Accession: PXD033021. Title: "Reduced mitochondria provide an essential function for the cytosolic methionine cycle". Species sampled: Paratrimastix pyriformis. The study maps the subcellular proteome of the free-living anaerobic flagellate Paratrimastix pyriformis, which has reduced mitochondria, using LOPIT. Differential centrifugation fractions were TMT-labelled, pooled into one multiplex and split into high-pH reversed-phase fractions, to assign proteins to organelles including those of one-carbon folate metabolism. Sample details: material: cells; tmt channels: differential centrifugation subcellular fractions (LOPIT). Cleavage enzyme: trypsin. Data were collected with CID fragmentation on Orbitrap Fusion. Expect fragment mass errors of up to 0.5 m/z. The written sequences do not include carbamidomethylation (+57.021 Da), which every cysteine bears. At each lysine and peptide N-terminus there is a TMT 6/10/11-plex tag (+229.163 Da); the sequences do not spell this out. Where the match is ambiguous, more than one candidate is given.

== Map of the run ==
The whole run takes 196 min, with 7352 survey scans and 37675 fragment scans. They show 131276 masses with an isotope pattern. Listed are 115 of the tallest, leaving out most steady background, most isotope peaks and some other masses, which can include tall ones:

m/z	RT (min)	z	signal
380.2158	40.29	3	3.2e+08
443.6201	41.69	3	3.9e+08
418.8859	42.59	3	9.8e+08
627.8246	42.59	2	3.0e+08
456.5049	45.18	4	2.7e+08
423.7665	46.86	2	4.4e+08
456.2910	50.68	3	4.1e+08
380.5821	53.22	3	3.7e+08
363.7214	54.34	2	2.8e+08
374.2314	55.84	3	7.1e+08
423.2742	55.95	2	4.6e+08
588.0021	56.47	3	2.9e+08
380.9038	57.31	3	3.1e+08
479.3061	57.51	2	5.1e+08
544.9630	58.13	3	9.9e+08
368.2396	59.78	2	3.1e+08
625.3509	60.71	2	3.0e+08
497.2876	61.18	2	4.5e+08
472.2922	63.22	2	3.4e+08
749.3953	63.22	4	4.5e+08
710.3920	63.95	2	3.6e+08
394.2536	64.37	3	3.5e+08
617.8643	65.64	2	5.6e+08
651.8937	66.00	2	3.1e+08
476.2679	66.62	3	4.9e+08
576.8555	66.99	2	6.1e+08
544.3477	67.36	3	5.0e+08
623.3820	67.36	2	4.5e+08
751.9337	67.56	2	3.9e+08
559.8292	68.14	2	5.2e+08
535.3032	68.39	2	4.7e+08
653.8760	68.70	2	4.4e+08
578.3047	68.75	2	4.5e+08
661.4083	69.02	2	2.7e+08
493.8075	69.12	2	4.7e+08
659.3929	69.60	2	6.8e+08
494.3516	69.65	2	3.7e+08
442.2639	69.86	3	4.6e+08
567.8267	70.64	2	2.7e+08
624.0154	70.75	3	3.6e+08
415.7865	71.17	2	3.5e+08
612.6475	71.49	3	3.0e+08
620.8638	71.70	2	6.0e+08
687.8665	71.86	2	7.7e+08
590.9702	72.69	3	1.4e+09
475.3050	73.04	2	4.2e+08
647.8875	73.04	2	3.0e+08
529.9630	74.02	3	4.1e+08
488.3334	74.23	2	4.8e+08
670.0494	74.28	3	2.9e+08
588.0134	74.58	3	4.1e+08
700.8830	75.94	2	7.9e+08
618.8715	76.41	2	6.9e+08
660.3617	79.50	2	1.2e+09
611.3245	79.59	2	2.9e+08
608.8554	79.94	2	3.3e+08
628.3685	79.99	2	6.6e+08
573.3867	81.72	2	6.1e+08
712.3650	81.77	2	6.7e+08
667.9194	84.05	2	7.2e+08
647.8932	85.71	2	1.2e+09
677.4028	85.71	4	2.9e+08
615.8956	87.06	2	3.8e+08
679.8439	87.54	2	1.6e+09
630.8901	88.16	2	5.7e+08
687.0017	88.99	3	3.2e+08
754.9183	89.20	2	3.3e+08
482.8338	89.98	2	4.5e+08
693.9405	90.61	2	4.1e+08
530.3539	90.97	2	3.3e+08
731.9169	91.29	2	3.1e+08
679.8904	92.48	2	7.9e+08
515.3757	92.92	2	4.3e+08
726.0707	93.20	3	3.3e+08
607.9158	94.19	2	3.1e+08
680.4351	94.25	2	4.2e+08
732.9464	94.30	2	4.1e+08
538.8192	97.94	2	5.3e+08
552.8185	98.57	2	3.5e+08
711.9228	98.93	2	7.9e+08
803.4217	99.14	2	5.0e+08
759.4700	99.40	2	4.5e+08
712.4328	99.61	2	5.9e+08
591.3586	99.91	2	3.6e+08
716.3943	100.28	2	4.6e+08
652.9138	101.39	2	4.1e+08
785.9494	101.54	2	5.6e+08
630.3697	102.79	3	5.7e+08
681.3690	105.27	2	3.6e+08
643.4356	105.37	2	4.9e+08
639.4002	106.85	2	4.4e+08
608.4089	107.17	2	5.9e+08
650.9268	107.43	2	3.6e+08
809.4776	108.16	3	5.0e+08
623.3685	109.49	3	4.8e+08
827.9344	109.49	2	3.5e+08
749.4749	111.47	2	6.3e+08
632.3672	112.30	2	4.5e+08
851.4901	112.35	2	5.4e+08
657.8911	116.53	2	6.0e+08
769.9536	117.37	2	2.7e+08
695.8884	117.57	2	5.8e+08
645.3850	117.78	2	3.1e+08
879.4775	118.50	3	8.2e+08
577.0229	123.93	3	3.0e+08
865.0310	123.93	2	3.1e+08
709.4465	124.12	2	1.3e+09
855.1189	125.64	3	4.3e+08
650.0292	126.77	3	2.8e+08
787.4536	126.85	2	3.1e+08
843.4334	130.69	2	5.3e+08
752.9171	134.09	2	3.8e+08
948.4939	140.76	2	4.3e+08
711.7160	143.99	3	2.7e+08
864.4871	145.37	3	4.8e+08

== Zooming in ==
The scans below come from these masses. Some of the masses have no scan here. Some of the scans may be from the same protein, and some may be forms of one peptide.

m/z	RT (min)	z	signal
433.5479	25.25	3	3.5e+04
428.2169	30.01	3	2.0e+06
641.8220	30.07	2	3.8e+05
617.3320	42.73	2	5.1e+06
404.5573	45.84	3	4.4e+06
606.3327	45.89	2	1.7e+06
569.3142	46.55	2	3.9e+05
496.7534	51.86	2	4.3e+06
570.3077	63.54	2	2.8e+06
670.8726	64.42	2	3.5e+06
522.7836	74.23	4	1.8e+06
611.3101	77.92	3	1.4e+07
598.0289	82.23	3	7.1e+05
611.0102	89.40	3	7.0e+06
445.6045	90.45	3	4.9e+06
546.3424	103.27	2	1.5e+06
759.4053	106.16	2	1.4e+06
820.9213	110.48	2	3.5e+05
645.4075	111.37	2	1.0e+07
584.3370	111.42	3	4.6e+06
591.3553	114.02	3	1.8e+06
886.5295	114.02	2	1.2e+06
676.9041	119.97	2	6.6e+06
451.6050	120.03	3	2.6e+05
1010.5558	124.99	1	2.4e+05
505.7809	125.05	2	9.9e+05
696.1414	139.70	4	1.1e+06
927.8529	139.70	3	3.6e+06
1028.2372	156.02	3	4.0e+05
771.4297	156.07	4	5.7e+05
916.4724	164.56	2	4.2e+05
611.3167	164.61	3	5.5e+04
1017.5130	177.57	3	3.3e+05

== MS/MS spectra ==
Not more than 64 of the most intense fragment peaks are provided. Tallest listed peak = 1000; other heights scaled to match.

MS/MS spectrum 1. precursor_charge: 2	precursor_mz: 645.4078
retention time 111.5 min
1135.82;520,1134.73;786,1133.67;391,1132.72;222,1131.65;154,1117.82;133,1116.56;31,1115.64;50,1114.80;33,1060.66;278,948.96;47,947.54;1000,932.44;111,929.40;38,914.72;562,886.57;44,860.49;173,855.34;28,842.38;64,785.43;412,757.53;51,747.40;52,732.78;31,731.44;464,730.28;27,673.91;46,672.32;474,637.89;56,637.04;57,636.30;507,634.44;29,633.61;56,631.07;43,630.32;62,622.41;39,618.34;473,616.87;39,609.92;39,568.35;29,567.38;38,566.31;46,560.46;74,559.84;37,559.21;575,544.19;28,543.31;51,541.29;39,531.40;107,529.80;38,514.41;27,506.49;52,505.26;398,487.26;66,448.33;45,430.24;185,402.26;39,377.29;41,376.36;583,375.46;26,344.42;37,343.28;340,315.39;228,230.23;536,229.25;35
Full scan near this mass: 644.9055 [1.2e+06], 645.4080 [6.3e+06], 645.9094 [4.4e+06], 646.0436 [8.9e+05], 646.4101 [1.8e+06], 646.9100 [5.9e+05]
Assigned peaks:
- y1, 376.36
- y2, 505.26
- y3, 618.34
- y4, 731.44
- y5, 860.49
- y6, 947.54
- b1, 343.28
- b2, 430.24
- b3, 559.21
- b4, 672.32
- b5, 785.43
- y2-H2O, 487.26
- y5-H2O, 842.38
- b3-H2O, 541.29
- a1, 315.39
- a2, 402.26
- a3, 531.40
- parent-H2O++, 636.30
- y1 isotope, 377.29
Rank 1: LSELLEK, probability 0.99

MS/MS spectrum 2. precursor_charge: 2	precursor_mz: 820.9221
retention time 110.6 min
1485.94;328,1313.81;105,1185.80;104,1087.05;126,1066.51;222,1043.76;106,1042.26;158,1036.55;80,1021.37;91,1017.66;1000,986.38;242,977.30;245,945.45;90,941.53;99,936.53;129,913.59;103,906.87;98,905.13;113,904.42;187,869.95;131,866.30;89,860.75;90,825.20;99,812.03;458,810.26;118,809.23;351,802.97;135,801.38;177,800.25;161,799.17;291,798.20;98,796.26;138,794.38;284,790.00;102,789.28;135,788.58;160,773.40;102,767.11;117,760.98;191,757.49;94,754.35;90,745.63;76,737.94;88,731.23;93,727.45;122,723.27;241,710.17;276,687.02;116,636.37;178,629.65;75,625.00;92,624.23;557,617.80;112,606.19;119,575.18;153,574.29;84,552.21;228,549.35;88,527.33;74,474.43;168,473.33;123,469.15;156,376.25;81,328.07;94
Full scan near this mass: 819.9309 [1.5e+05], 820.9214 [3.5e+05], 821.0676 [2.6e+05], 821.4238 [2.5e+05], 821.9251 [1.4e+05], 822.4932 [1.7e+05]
Assigned peaks:
- y3, 328.07
- y5, 527.33
- y6, 624.23
- y10, 1066.51
- b2, 474.43
- b5, 773.40
- b6, 904.42
- b7, 1017.66
- b9, 1185.80
- b10, 1313.81
- b12, 1485.94
- y6-H2O, 606.19
- a5, 745.63
- parent-H2O++, 812.03
Rank 1: LMTPTMLPAQGDH, probability 0.99

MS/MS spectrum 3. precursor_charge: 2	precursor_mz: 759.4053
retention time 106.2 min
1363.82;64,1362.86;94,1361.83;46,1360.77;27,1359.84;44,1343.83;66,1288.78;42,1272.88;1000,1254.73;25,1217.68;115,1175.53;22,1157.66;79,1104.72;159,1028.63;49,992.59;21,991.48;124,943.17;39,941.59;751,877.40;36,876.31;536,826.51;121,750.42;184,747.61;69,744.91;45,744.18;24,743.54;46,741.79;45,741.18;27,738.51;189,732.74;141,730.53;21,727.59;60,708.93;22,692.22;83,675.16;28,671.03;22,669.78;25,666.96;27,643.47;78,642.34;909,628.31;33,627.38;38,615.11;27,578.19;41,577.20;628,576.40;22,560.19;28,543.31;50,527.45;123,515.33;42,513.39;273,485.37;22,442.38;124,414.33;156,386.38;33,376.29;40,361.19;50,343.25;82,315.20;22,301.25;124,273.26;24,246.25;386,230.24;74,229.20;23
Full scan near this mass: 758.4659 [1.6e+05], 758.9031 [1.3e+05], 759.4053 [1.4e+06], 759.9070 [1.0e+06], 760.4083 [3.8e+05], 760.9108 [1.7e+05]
Assigned peaks:
- y2, 246.25
- y3, 361.19
- y5, 577.20
- y6, 692.22
- y8, 876.31
- y9, 991.48
- y10, 1104.72
- y11, 1217.68
- b1, 301.25
- b2, 414.33
- b3, 527.45
- b4, 642.34
- b6, 826.51
- b7, 941.59
- b8, 1028.63
- b9, 1157.66
- b10, 1272.88
- b11, 1343.83
- y2-NH3, 229.20
- y3-H2O, 343.25
- y5-NH3, 560.19
- b5-NH3, 738.51
- b10-H2O, 1254.73
- a1, 273.26
- a2, 386.38
- a5, 727.59
- parent-H2O++, 750.42
- y5 isotope, 578.19
- b4 isotope, 643.47
- y8 isotope, 877.40
- y9 isotope, 992.59
Rank 1: ALLDIADSEDAR, probability 0.99

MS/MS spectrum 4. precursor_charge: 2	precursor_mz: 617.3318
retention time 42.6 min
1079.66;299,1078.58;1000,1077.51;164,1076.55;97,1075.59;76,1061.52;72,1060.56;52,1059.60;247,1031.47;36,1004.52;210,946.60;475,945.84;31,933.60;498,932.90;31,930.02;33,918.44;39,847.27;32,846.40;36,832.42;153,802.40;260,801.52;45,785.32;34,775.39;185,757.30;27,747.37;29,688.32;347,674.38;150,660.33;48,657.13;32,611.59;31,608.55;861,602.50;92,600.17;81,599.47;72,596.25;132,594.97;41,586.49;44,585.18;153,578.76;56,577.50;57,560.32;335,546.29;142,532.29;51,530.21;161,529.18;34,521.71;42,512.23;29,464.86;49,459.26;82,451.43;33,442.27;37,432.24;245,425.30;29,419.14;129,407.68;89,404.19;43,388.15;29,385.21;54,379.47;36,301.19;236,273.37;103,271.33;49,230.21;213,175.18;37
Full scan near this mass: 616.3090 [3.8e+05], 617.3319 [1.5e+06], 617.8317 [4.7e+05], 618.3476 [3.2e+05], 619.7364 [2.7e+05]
Assigned peaks:
- y1, 175.18
- y4, 459.26
- y4++, 230.21
- y5, 546.29
- y6, 674.38
- y7, 802.40
- y8, 933.60
- b1, 301.19
- b2, 432.24
- b3, 560.32
- b4, 688.32
- b5, 775.39
- b6, 832.42
- b7, 946.60
- b8, 1059.60
- y3-NH3, 385.21
- y4-NH3, 442.27
- y5-NH3, 529.18
- y7-NH3, 785.32
- b5-H2O, 757.30
- a2, 404.19
- a3, 532.29
- a4, 660.33
- a5, 747.37
- a7, 918.44
- parent-H2O++, 608.55
- b8 isotope, 1060.56
Rank 1: AMQQSGNLR, probability 0.99

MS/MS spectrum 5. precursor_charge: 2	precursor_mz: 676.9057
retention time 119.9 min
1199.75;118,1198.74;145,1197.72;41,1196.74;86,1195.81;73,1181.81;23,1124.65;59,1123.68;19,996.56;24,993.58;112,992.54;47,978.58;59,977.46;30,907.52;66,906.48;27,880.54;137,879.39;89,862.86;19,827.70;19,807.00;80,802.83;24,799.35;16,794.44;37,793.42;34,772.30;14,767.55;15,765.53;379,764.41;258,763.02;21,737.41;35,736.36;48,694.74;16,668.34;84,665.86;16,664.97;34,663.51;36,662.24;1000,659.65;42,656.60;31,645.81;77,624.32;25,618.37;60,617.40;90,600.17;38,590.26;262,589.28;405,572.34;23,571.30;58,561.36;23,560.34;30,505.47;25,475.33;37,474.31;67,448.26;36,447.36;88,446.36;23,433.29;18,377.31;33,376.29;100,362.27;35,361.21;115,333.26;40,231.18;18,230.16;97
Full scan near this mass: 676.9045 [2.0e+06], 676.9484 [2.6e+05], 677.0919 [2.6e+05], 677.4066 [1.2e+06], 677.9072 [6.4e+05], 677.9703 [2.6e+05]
Assigned peaks:
- y1, 376.29
- y2, 447.36
- y3, 560.34
- y4, 617.40
- y5, 764.41
- y6, 879.39
- y7, 992.54
- b1, 361.21
- b2, 474.31
- b3, 589.28
- b4, 736.36
- b5, 793.42
- b6, 906.48
- b7, 977.46
- b3-H2O, 571.30
- a1, 333.26
- a2, 446.36
- b1 isotope, 362.27
- y1 isotope, 377.31
- y2 isotope, 448.26
- b3-H2O isotope, 572.34
Rank 1: MIDFGLAK, probability 0.99

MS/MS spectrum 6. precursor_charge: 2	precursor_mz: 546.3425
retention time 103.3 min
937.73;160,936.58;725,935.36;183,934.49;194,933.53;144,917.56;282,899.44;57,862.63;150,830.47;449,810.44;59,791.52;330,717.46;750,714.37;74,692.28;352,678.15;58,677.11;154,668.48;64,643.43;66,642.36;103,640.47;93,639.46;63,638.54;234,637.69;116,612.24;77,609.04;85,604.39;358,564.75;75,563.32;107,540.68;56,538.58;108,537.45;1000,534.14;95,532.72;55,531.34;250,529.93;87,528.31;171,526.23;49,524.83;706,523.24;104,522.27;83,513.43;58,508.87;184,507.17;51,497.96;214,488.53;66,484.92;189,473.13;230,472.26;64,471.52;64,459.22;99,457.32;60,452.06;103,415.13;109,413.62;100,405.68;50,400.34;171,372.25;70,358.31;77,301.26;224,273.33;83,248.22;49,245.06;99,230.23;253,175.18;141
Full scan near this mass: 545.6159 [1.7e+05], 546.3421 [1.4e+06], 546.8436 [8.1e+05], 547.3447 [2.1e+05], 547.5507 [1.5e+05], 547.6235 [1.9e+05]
Assigned peaks:
- y1, 175.18
- y6, 692.28
- y7, 791.52
- b1, 301.26
- b2, 400.34
- b3, 457.32
- b4, 604.39
- b5, 717.46
- b6, 830.47
- b7, 917.56
- y3-NH3, 358.31
- a1, 273.33
- a2, 372.25
- parent-H2O++, 537.45
Rank 1: AVGFLLSR, probability 0.99

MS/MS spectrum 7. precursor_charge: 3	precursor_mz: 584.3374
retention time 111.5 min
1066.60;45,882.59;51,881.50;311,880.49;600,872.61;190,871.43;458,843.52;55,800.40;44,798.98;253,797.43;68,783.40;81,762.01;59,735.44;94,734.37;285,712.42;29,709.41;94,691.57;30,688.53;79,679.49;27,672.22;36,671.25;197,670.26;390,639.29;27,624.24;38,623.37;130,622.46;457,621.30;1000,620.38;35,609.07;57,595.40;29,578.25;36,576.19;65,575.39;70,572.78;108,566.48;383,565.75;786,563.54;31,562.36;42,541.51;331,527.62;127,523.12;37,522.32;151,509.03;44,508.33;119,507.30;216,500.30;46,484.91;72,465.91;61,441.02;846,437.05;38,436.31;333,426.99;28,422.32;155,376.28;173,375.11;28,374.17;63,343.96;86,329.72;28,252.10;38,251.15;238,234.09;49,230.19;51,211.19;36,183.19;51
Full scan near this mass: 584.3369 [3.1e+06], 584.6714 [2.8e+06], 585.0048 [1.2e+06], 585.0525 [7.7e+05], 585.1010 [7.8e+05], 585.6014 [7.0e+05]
Assigned peaks:
- y1, 376.28
- y2, 507.30
- y3, 670.26
- y4, 783.40
- y5, 880.49
- y5++, 441.02
- y7++, 565.75
- b3, 621.30
- b4, 734.37
- b5, 871.43
- b5++, 436.31
- b6++, 484.91
- b7++, 541.51
- b9++, 688.53
- b3 isotope, 622.46
- y3 isotope, 671.25
- b4 isotope, 735.44
- b5 isotope, 872.61
- y5 isotope, 881.50
Rank 1: YLDLHPLYMK, probability 0.99

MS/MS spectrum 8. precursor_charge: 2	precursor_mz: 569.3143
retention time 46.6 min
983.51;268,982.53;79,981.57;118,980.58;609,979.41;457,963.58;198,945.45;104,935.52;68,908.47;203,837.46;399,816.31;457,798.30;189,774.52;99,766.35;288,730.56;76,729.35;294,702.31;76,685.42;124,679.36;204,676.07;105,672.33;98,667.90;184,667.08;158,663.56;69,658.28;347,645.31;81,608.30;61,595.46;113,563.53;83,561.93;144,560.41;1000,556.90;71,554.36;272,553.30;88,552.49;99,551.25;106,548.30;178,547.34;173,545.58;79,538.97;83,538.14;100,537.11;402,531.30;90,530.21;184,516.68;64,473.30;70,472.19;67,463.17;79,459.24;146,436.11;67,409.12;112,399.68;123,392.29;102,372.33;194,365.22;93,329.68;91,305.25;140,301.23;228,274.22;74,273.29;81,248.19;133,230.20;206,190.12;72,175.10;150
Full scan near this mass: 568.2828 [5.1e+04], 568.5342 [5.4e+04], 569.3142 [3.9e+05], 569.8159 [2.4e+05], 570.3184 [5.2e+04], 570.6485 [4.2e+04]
Assigned peaks:
- y1, 175.10
- y3, 409.12
- y5, 608.30
- y6, 679.36
- y7, 766.35
- y8, 837.46
- b1, 301.23
- b2, 372.33
- b3, 459.24
- b4, 530.21
- b5, 658.28
- b6, 729.35
- b7, 816.31
- b8, 963.58
- y4-NH3, 463.17
- b7-H2O, 798.30
- b8-H2O, 945.45
- a1, 273.29
- a8, 935.52
- parent-H2O++, 560.41
Rank 1: AASAQASFR, probability 0.99

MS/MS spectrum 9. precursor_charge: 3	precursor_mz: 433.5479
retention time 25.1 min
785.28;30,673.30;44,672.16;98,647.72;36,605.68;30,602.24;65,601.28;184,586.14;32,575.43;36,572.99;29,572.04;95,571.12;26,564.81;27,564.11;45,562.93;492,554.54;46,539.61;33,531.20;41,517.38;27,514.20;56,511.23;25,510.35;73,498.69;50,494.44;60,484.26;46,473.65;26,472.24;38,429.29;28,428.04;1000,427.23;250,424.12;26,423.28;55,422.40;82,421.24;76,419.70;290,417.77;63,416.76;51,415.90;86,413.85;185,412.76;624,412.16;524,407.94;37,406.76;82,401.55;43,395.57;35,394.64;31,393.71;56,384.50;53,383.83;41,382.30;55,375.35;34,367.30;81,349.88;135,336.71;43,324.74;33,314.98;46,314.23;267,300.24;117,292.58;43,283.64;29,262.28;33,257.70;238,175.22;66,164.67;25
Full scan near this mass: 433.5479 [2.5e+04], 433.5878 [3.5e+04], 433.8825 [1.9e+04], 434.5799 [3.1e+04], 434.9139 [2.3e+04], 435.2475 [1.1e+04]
Assigned peaks:
- y1, 175.22
- y3, 472.24
- y4, 601.28
- y5, 672.16
- y5++, 336.71
- y6, 785.28
- b1, 367.30
- b2, 514.20
- b2++, 257.70
- b3++, 314.23
- b4++, 349.88
- b7++, 562.93
- y4 isotope, 602.24
- y5 isotope, 673.30
Rank 1: HM[Oxidation]LAECHR, probability 0.99

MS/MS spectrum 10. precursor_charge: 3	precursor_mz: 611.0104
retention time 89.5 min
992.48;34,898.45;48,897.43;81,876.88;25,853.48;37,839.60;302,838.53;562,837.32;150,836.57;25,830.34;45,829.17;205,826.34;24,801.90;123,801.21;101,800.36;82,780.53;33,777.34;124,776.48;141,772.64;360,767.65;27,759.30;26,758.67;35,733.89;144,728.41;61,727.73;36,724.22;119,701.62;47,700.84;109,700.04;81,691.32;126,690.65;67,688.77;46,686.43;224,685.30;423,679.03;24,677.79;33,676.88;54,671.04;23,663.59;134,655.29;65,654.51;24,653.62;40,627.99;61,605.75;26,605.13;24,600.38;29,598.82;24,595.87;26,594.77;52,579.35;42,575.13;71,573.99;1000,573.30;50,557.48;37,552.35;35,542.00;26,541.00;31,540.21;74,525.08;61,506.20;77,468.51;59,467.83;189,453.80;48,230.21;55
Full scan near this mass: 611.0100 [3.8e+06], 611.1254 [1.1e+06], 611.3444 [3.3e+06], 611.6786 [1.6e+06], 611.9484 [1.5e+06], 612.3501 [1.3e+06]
Assigned peaks:
- y5, 685.30
- y6, 800.36
- y7, 897.43
- y8++, 627.99
- y9++, 663.59
- b2, 506.20
- b4++, 467.83
- b6++, 573.99
- b8++, 691.32
- b9++, 772.64
- b10++, 829.17
- y5 isotope, 686.43
- y7 isotope, 898.45
Rank 1: FEAKPDYAYLR, probability 0.99

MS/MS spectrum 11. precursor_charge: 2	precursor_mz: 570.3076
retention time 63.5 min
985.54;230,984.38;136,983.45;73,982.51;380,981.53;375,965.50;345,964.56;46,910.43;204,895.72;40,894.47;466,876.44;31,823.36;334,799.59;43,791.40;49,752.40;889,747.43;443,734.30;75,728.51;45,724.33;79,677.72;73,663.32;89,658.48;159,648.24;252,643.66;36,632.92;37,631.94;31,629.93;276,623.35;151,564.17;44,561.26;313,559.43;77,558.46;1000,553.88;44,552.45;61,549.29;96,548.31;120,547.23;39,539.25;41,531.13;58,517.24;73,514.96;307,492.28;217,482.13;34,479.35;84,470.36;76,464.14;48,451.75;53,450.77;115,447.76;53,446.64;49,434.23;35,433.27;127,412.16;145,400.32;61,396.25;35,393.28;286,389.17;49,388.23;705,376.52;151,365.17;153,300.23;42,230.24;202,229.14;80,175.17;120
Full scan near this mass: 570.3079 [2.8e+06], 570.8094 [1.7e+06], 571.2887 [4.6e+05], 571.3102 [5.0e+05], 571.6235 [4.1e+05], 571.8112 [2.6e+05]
Assigned peaks:
- y1, 175.17
- y4, 388.23
- y5, 517.24
- y6, 648.24
- y7, 747.43
- b1, 393.28
- b2, 492.28
- b3, 623.35
- b4, 752.40
- b5, 823.36
- b6, 894.47
- b7, 965.50
- y2-NH3, 229.14
- y3-NH3, 300.23
- b4-H2O, 734.30
- b6-H2O, 876.44
- a1 or y7-H2O++, 365.17
- parent-H2O++, 561.26
- y4 isotope, 389.17
Rank 1: YVMEAAAR, probability 0.99

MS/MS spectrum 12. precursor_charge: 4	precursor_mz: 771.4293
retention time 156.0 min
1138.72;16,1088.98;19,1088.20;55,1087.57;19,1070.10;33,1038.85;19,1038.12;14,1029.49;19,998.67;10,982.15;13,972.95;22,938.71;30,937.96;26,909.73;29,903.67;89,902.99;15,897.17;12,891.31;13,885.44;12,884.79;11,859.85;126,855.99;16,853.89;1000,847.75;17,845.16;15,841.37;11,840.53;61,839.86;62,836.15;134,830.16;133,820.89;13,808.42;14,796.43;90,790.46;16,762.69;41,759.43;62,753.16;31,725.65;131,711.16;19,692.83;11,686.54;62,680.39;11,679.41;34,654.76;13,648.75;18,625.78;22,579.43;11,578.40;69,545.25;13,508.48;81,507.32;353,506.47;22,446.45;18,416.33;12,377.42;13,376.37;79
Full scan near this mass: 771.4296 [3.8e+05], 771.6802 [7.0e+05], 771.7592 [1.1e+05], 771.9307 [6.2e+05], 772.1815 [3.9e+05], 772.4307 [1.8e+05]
Assigned peaks:
- y1, 376.37
- y2, 507.32
- y3, 578.40
- y4, 679.41
- b13++, 839.86
- b15++, 937.96
- y1 isotope, 377.42
- y2 isotope, 508.48
- y3 isotope, 579.43
- y4 isotope, 680.39
Rank 1: MGIIVLLDEHAEQPVSLVTETAMK, probability 0.90

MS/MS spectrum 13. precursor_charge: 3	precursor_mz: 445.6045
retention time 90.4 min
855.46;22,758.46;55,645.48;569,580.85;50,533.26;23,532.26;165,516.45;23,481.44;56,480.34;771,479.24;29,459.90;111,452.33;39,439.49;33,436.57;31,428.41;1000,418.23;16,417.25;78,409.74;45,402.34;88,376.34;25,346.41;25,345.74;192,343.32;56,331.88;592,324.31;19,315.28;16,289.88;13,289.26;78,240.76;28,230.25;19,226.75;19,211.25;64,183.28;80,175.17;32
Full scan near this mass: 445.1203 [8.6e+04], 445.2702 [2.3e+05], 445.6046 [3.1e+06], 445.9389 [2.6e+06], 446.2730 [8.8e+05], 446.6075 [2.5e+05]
Assigned peaks:
- y1, 175.17
- y3, 417.25
- y4, 532.26
- y5, 645.48
- y6, 758.46
- y7, 855.46
- y7++, 428.41
- y8+++, 331.88
- b1, 343.32
- b2, 480.34
- b2++, 240.76
- b3++, 289.26
- b4++, 345.74
- b5++, 402.34
- b6++, 459.90
- b7++, 516.45
- b8++, 580.85
- a1, 315.28
- a2, 452.33
- y3 isotope, 418.23
- b2 isotope, 481.44
- y4 isotope, 533.26
Rank 1: IHPLLDLER, probability 0.99

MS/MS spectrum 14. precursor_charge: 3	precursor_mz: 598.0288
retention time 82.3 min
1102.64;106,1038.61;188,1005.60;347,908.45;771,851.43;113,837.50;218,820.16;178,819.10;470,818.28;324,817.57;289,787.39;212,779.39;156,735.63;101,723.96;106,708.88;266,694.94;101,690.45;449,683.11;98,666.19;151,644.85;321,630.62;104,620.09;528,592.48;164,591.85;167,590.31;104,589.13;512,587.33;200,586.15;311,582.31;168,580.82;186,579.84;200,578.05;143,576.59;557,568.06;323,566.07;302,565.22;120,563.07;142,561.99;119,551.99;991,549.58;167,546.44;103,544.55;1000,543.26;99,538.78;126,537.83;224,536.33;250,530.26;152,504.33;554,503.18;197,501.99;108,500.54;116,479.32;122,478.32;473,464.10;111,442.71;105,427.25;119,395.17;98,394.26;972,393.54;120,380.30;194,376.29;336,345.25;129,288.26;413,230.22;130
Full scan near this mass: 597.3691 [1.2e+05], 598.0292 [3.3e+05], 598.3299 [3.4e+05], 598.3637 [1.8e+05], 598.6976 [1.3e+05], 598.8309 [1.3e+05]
Assigned peaks:
- y1, 376.29
- y2, 504.33
- y3, 690.45
- y4, 837.50
- y5, 908.45
- y6, 1005.60
- y6++, 503.18
- y7++, 568.06
- b3++, 394.26
- b4++, 442.71
- b5++, 478.32
- b6, 1102.64
- b6++, 551.99
- b7++, 644.85
- b8++, 708.88
Rank 1: KAEPAFWQK, probability 0.99

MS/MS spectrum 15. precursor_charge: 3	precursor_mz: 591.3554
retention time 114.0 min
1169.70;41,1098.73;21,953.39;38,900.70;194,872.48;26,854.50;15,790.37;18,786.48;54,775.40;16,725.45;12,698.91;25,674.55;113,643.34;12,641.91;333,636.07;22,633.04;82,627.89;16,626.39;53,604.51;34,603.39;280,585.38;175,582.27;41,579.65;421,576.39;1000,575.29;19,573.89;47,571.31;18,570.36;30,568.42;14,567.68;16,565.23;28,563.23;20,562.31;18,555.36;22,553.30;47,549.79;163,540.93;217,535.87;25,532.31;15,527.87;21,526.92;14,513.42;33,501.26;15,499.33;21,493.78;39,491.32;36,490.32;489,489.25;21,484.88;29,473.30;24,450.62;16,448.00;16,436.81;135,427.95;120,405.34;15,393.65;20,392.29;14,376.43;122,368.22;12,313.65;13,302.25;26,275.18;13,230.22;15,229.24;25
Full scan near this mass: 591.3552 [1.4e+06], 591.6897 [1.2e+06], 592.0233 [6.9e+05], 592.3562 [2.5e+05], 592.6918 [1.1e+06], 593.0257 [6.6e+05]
Assigned peaks:
- y1, 376.43
- y2, 490.32
- y3, 603.39
- y3++, 302.25
- y4, 674.55
- y6, 872.48
- y6++, 436.81
- y7++, 493.78
- y8++, 573.89
- b3, 513.42
- b4, 626.39
- b5, 786.48
- b6, 900.70
- b7++, 499.33
- b8, 1098.73
- b8++, 549.79
- b9, 1169.70
- b10++, 641.91
- b11++, 698.91
- y2-NH3, 473.30
- y6-H2O++, 427.95
- y7-H2O++, 484.88
- b8-H2O++, 540.93
- b9-H2O++, 576.39
- b10-H2O++, 633.04
- y2 isotope, 491.32
- y3 isotope, 604.51
Rank 1: IGLLCNPTAINK, probability 0.99

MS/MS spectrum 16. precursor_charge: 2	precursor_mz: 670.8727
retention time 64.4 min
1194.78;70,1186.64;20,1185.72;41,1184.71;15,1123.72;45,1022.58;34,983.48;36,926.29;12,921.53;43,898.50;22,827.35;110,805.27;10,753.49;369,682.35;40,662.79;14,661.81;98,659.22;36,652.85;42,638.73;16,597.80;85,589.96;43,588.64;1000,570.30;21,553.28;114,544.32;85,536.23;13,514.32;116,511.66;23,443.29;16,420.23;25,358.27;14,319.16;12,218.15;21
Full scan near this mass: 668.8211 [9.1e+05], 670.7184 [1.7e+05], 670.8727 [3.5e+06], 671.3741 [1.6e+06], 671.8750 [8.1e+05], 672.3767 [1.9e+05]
Assigned peaks:
- y2, 536.23
- y7, 983.48
- parent-H2O++, 661.81
Rank 1: QGGSFVCK, probability 0.40

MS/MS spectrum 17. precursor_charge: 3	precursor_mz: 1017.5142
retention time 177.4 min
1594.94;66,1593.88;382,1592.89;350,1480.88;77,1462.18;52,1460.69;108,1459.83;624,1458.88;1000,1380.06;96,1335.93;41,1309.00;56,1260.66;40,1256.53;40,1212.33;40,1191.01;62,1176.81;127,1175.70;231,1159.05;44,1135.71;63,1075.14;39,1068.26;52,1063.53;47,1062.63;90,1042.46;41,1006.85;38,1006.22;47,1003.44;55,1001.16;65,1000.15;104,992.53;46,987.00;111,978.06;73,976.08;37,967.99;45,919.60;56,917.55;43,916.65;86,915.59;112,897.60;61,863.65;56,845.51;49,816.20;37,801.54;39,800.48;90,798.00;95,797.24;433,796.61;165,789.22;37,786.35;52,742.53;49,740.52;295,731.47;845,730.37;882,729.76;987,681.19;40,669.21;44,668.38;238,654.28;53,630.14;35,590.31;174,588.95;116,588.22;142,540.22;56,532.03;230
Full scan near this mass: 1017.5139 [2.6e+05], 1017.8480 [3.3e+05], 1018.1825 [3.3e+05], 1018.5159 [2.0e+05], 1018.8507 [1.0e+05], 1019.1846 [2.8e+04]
Assigned peaks:
- y4, 540.22
- y9, 1135.71
- y12, 1458.88
- y12++, 729.76
- b3, 590.31
- b5, 800.48
- b6, 915.59
- b7, 1062.63
- b7++, 532.03
- b8, 1175.70
- b9++, 668.38
- b11++, 740.52
- b12, 1592.89
- b12++, 797.24
- b13++, 845.51
- b6-H2O, 897.60
- b5 isotope, 801.54
- b7 isotope, 1063.53
- b8 isotope, 1176.81
- y12 isotope, 1459.83
- b12 isotope, 1593.88
Rank 1: MTQPIDFLCSGLPPEFATYLTYTR, probability 0.99

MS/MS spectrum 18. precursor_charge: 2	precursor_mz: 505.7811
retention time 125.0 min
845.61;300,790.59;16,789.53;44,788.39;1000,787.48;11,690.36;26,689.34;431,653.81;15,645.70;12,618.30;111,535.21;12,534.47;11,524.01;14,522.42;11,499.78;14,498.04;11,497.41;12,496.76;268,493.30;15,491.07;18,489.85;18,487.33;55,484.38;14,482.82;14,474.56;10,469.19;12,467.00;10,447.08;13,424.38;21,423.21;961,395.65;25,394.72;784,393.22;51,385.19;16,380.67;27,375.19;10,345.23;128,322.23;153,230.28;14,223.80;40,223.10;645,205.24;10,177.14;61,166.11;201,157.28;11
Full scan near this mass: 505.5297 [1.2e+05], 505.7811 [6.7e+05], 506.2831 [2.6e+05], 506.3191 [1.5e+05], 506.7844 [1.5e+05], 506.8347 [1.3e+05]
Assigned peaks:
- y1, 166.11
- y2, 223.10
- y3, 322.23
- y4, 393.22
- b3, 487.33
- b4, 618.30
- b5, 689.34
- b6, 788.39
- b7, 845.61
- parent-H2O++, 496.76
- b5 isotope, 690.36
- b6 isotope, 789.53
Rank 1: ASVMAVGF, probability 0.99

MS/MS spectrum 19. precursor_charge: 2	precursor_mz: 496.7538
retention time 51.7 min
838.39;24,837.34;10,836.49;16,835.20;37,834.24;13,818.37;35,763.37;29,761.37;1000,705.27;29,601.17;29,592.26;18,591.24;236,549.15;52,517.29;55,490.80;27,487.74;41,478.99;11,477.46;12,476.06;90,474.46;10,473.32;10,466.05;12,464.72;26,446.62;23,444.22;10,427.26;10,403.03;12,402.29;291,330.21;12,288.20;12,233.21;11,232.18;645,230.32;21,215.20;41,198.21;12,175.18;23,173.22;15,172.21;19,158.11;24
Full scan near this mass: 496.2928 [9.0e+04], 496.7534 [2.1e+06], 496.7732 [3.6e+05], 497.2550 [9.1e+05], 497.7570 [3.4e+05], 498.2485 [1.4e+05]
Assigned peaks:
- y1, 175.18
- y2, 232.18
- y5, 591.24
- b2, 402.29
- b3, 549.15
- b5, 761.37
- b6, 818.37
- y1-NH3, 158.11
- y2-NH3, 215.20
- parent-H2O++, 487.74
- y5 isotope, 592.26
Rank 1: GDFPDGR, probability 0.60

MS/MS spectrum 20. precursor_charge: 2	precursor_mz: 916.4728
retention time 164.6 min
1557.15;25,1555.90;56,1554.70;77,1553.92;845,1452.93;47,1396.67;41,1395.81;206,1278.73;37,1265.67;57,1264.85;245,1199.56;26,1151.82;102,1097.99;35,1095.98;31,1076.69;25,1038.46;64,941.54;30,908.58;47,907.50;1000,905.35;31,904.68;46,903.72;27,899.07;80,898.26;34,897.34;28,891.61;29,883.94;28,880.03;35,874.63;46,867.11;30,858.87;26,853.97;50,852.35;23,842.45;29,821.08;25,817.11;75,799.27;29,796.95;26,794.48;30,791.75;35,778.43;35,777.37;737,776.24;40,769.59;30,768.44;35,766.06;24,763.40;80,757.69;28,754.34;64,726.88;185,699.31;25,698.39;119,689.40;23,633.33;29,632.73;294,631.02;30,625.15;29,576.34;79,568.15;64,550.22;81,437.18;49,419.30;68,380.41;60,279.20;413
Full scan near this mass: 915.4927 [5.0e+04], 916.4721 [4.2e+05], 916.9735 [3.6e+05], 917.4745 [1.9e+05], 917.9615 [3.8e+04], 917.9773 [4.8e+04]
Assigned peaks:
- y2, 279.20
- y3, 380.41
- y4, 437.18
- y5, 568.15
- y7, 794.48
- b5, 689.40
- b6, 852.35
- b8, 1038.46
- b9, 1151.82
- b10, 1264.85
- b11, 1395.81
- b12, 1452.93
- b13, 1553.92
- y4-H2O, 419.30
- y5-H2O, 550.22
- y8-H2O, 891.61
- parent-H2O++, 907.50
- b10 isotope, 1265.67
- b11 isotope, 1396.67
Rank 1: ATVTSYADLLMGTPY, probability 0.99

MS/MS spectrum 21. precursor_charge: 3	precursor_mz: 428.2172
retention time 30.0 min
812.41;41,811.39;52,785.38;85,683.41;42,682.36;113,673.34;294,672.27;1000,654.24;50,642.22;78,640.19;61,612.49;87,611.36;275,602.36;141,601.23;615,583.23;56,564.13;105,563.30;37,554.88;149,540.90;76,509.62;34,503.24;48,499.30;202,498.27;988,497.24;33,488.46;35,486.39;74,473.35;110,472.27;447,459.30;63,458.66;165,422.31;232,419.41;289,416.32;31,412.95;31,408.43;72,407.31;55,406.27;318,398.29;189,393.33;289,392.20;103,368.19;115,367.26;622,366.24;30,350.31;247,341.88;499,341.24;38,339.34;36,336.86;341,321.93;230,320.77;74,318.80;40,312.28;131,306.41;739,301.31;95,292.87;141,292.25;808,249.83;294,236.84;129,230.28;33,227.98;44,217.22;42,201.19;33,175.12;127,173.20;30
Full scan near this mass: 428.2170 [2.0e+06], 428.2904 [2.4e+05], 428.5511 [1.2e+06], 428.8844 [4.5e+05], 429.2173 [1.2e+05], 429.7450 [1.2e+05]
Compared with scan 9, this peptide measures about 15.99 Da lighter. The peaks in common include scan 9's b1, y1, y3, y4, y5, y5++ and y6. Shifted by that mass, divided by the ion's charge: that scan's b2 to 498.27, b2++ to 249.83, b4++ to 341.88, b7++ to 554.88.
Assigned peaks:
- y1, 175.12
- y2, 312.28
- y3, 472.27
- y3++, 236.84
- y4, 601.23
- y4++, 301.31
- y5, 672.27
- y5++, 336.86
- y6, 785.38
- y6++, 393.33
- y7++, 458.66
- b1, 367.26
- b2, 498.27
- b2++, 249.83
- b3, 611.36
- b4, 682.36
- b4++, 341.88
- b5, 811.39
- b5++, 406.27
- b6++, 486.39
- b7++, 554.88
- y5-H2O, 654.24
- b3++ or y7+++, 306.41
- parent-H2O+++, 422.31
- b1 isotope, 368.19
- y3 isotope, 473.35
- b2 isotope, 499.30
- y4 isotope, 602.36
- b3 isotope, 612.49
- y5 isotope, 673.34
- b4 isotope, 683.41
Rank 1: HMLAECHR, probability 0.99

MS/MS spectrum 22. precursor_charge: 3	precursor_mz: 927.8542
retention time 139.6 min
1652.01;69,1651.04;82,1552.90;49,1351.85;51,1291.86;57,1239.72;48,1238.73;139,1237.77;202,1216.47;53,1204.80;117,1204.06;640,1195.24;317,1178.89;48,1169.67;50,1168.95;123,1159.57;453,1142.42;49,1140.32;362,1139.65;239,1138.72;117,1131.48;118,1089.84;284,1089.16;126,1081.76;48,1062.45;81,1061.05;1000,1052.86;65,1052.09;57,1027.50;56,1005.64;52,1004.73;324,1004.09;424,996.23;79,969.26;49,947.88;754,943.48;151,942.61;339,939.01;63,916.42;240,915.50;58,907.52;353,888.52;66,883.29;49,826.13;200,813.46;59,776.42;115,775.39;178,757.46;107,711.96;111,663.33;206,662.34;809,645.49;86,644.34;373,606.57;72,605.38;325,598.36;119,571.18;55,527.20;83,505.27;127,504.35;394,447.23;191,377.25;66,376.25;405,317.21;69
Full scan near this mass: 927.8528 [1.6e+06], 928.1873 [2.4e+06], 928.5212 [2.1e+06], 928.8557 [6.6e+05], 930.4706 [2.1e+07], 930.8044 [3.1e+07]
Assigned peaks:
- y1, 376.25
- y2, 447.23
- y3, 504.35
- y4, 605.38
- y5, 662.34
- y6, 775.39
- y7, 888.52
- y9, 1131.48
- b1, 317.21
- b3, 527.20
- b4, 598.36
- b6, 813.46
- b7, 942.61
- b9, 1138.72
- b10, 1237.77
- b11, 1351.85
- b12++, 711.96
- b14, 1651.04
- b14++, 826.13
- b15++, 883.29
- b16++, 947.88
- b17++, 1004.09
- b18++, 1061.05
- b19++, 1089.16
- b20++, 1139.65
- b22++, 1204.06
- y5-H2O, 644.34
- y6-H2O, 757.46
- y1 isotope, 377.25
- y3 isotope, 505.27
- y4 isotope, 606.57
- y5-H2O isotope, 645.49
- y5 isotope, 663.33
- b7 isotope, 943.48
- b10 isotope, 1238.73
- b14 isotope, 1652.01
Rank 1: SPLASQEPVVNAEVNELLGTGAK, probability 0.99

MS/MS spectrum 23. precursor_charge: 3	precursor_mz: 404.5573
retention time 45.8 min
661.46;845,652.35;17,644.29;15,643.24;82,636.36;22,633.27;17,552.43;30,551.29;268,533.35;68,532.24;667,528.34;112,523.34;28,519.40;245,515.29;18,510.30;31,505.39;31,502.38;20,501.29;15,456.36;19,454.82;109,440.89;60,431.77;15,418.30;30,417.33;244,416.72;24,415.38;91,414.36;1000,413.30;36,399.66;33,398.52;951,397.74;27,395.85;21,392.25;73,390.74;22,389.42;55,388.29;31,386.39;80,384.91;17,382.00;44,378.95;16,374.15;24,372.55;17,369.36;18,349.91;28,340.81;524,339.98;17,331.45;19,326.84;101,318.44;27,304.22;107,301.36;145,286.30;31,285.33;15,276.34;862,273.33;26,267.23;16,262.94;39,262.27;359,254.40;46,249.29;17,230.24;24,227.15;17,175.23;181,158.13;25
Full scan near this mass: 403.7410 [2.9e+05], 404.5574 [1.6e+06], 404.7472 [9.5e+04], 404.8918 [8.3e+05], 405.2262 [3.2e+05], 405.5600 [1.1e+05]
Assigned peaks:
- y1, 175.23
- y2, 304.22
- y3, 417.33
- y4, 532.24
- y5, 661.46
- b1, 301.36
- b2, 414.36
- b3, 551.29
- b3++, 276.34
- b4++, 340.81
- b5++, 398.52
- b6++, 454.82
- b7++, 519.40
- y2-H2O, 286.30
- a1, 273.33
- a2, 386.39
- a3, 523.34
- b2 isotope, 415.38
- y3 isotope, 418.30
- b3 isotope, 552.43
Rank 1: ALHEDLER, probability 0.99

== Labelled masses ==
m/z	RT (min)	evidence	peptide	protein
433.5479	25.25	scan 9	HM[Oxidation]LAECHR	26S proteasome non-ATPase regulatory subunit 1 B (A0ABQ8UL47)
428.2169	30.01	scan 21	HMLAECHR	26S proteasome non-ATPase regulatory subunit 1 B (A0ABQ8UL47)
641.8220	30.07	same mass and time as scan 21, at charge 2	HMLAECHR	26S proteasome non-ATPase regulatory subunit 1 B (A0ABQ8UL47)
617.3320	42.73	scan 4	AMQQSGNLR	26S proteasome non-ATPase regulatory subunit 1 B (A0ABQ8UL47)
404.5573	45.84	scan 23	ALHEDLER	non-specific serine/threonine protein kinase (A0ABQ8UTM3)
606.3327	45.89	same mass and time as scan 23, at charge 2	ALHEDLER	non-specific serine/threonine protein kinase (A0ABQ8UTM3)
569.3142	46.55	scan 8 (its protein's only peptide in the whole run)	AASAQASFR	PKD/REJ-like domain-containing protein (A0ABQ8U5X0) (rests on one peptide)
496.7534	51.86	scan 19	GDFPDGR (uncertain)	Cell wall regulatory locus protein (A0ABQ8UNN9), if the peptide is right
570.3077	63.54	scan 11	YVMEAAAR	Cell wall regulatory locus protein (A0ABQ8UNN9)
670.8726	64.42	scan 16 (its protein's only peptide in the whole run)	QGGSFVCK (only a guess)	Cap-specific mRNA (nucleoside-2'-O-)-methyltransferase 1 (A0ABQ8UQB3), if the peptide is right (rests on one peptide)
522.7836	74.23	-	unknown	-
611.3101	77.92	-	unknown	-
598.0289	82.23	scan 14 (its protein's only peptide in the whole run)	KAEPAFWQK	HAD family hydrolase (A0ABQ8UKC8) (rests on one peptide)
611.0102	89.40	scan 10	FEAKPDYAYLR	non-specific serine/threonine protein kinase (A0ABQ8UTM3)
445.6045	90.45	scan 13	IHPLLDLER	non-specific serine/threonine protein kinase (A0ABQ8UTM3)
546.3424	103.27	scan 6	AVGFLLSR	26S proteasome non-ATPase regulatory subunit 1 B (A0ABQ8UL47)
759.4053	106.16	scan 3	ALLDIADSEDAR	Cell wall regulatory locus protein (A0ABQ8UNN9)
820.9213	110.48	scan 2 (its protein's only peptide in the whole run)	LMTPTMLPAQGDH	Histidine phosphatase family protein (A0ABQ8USS7) (rests on one peptide)
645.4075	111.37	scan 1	LSELLEK	non-specific serine/threonine protein kinase (A0ABQ8UTM3)
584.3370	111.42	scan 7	YLDLHPLYMK	non-specific serine/threonine protein kinase (A0ABQ8UTM3)
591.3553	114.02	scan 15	IGLLCNPTAINK	Cell wall regulatory locus protein (A0ABQ8UNN9)
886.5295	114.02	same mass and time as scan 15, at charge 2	IGLLCNPTAINK	Cell wall regulatory locus protein (A0ABQ8UNN9)
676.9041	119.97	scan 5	MIDFGLAK	non-specific serine/threonine protein kinase (A0ABQ8UTM3)
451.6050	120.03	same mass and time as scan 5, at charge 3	MIDFGLAK	non-specific serine/threonine protein kinase (A0ABQ8UTM3)
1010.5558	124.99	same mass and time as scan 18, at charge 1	ASVMAVGF	26S proteasome non-ATPase regulatory subunit 1 B (A0ABQ8UL47)
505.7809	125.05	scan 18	ASVMAVGF	26S proteasome non-ATPase regulatory subunit 1 B (A0ABQ8UL47)
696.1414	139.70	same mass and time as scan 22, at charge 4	SPLASQEPVVNAEVNELLGTGAK	Cell wall regulatory locus protein (A0ABQ8UNN9)
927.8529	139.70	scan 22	SPLASQEPVVNAEVNELLGTGAK	Cell wall regulatory locus protein (A0ABQ8UNN9)
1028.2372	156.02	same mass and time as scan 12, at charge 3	MGIIVLLDEHAEQPVSLVTETAMK	26S proteasome non-ATPase regulatory subunit 1 B (A0ABQ8UL47)
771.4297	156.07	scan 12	MGIIVLLDEHAEQPVSLVTETAMK	26S proteasome non-ATPase regulatory subunit 1 B (A0ABQ8UL47)
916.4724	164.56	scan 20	ATVTSYADLLMGTPY	Cell wall regulatory locus protein (A0ABQ8UNN9)
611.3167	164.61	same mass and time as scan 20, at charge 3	ATVTSYADLLMGTPY	Cell wall regulatory locus protein (A0ABQ8UNN9)
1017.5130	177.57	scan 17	MTQPIDFLCSGLPPEFATYLTYTR	non-specific serine/threonine protein kinase (A0ABQ8UTM3)

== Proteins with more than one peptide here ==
- Scans 1, 5, 7, 10, 13, 17 and 23: 7 peptides of non-specific serine/threonine protein kinase (PAPYR_1119, A0ABQ8UTM3). These scans cover residues 180-187, 266-289, 293-303, 616-623, 735-744, 797-805 and 935-941 of its 1114 residues.
- Scans 3, 11, 15, 20 and 22: 5 peptides of Cell wall regulatory locus protein (PAPYR_3051, A0ABQ8UNN9). These scans cover residues 4-26, 85-96, 188-195, 400-414 and 828-839 of its 1778 residues. Scan 19 may belong here too.
- Scans 4, 6, 9, 12, 18 and 21: 5 peptides of 26S proteasome non-ATPase regulatory subunit 1 B (PAPYR_5633, A0ABQ8UL47). These scans cover residues 174-190, 600-611 and 881-904 of its 919 residues.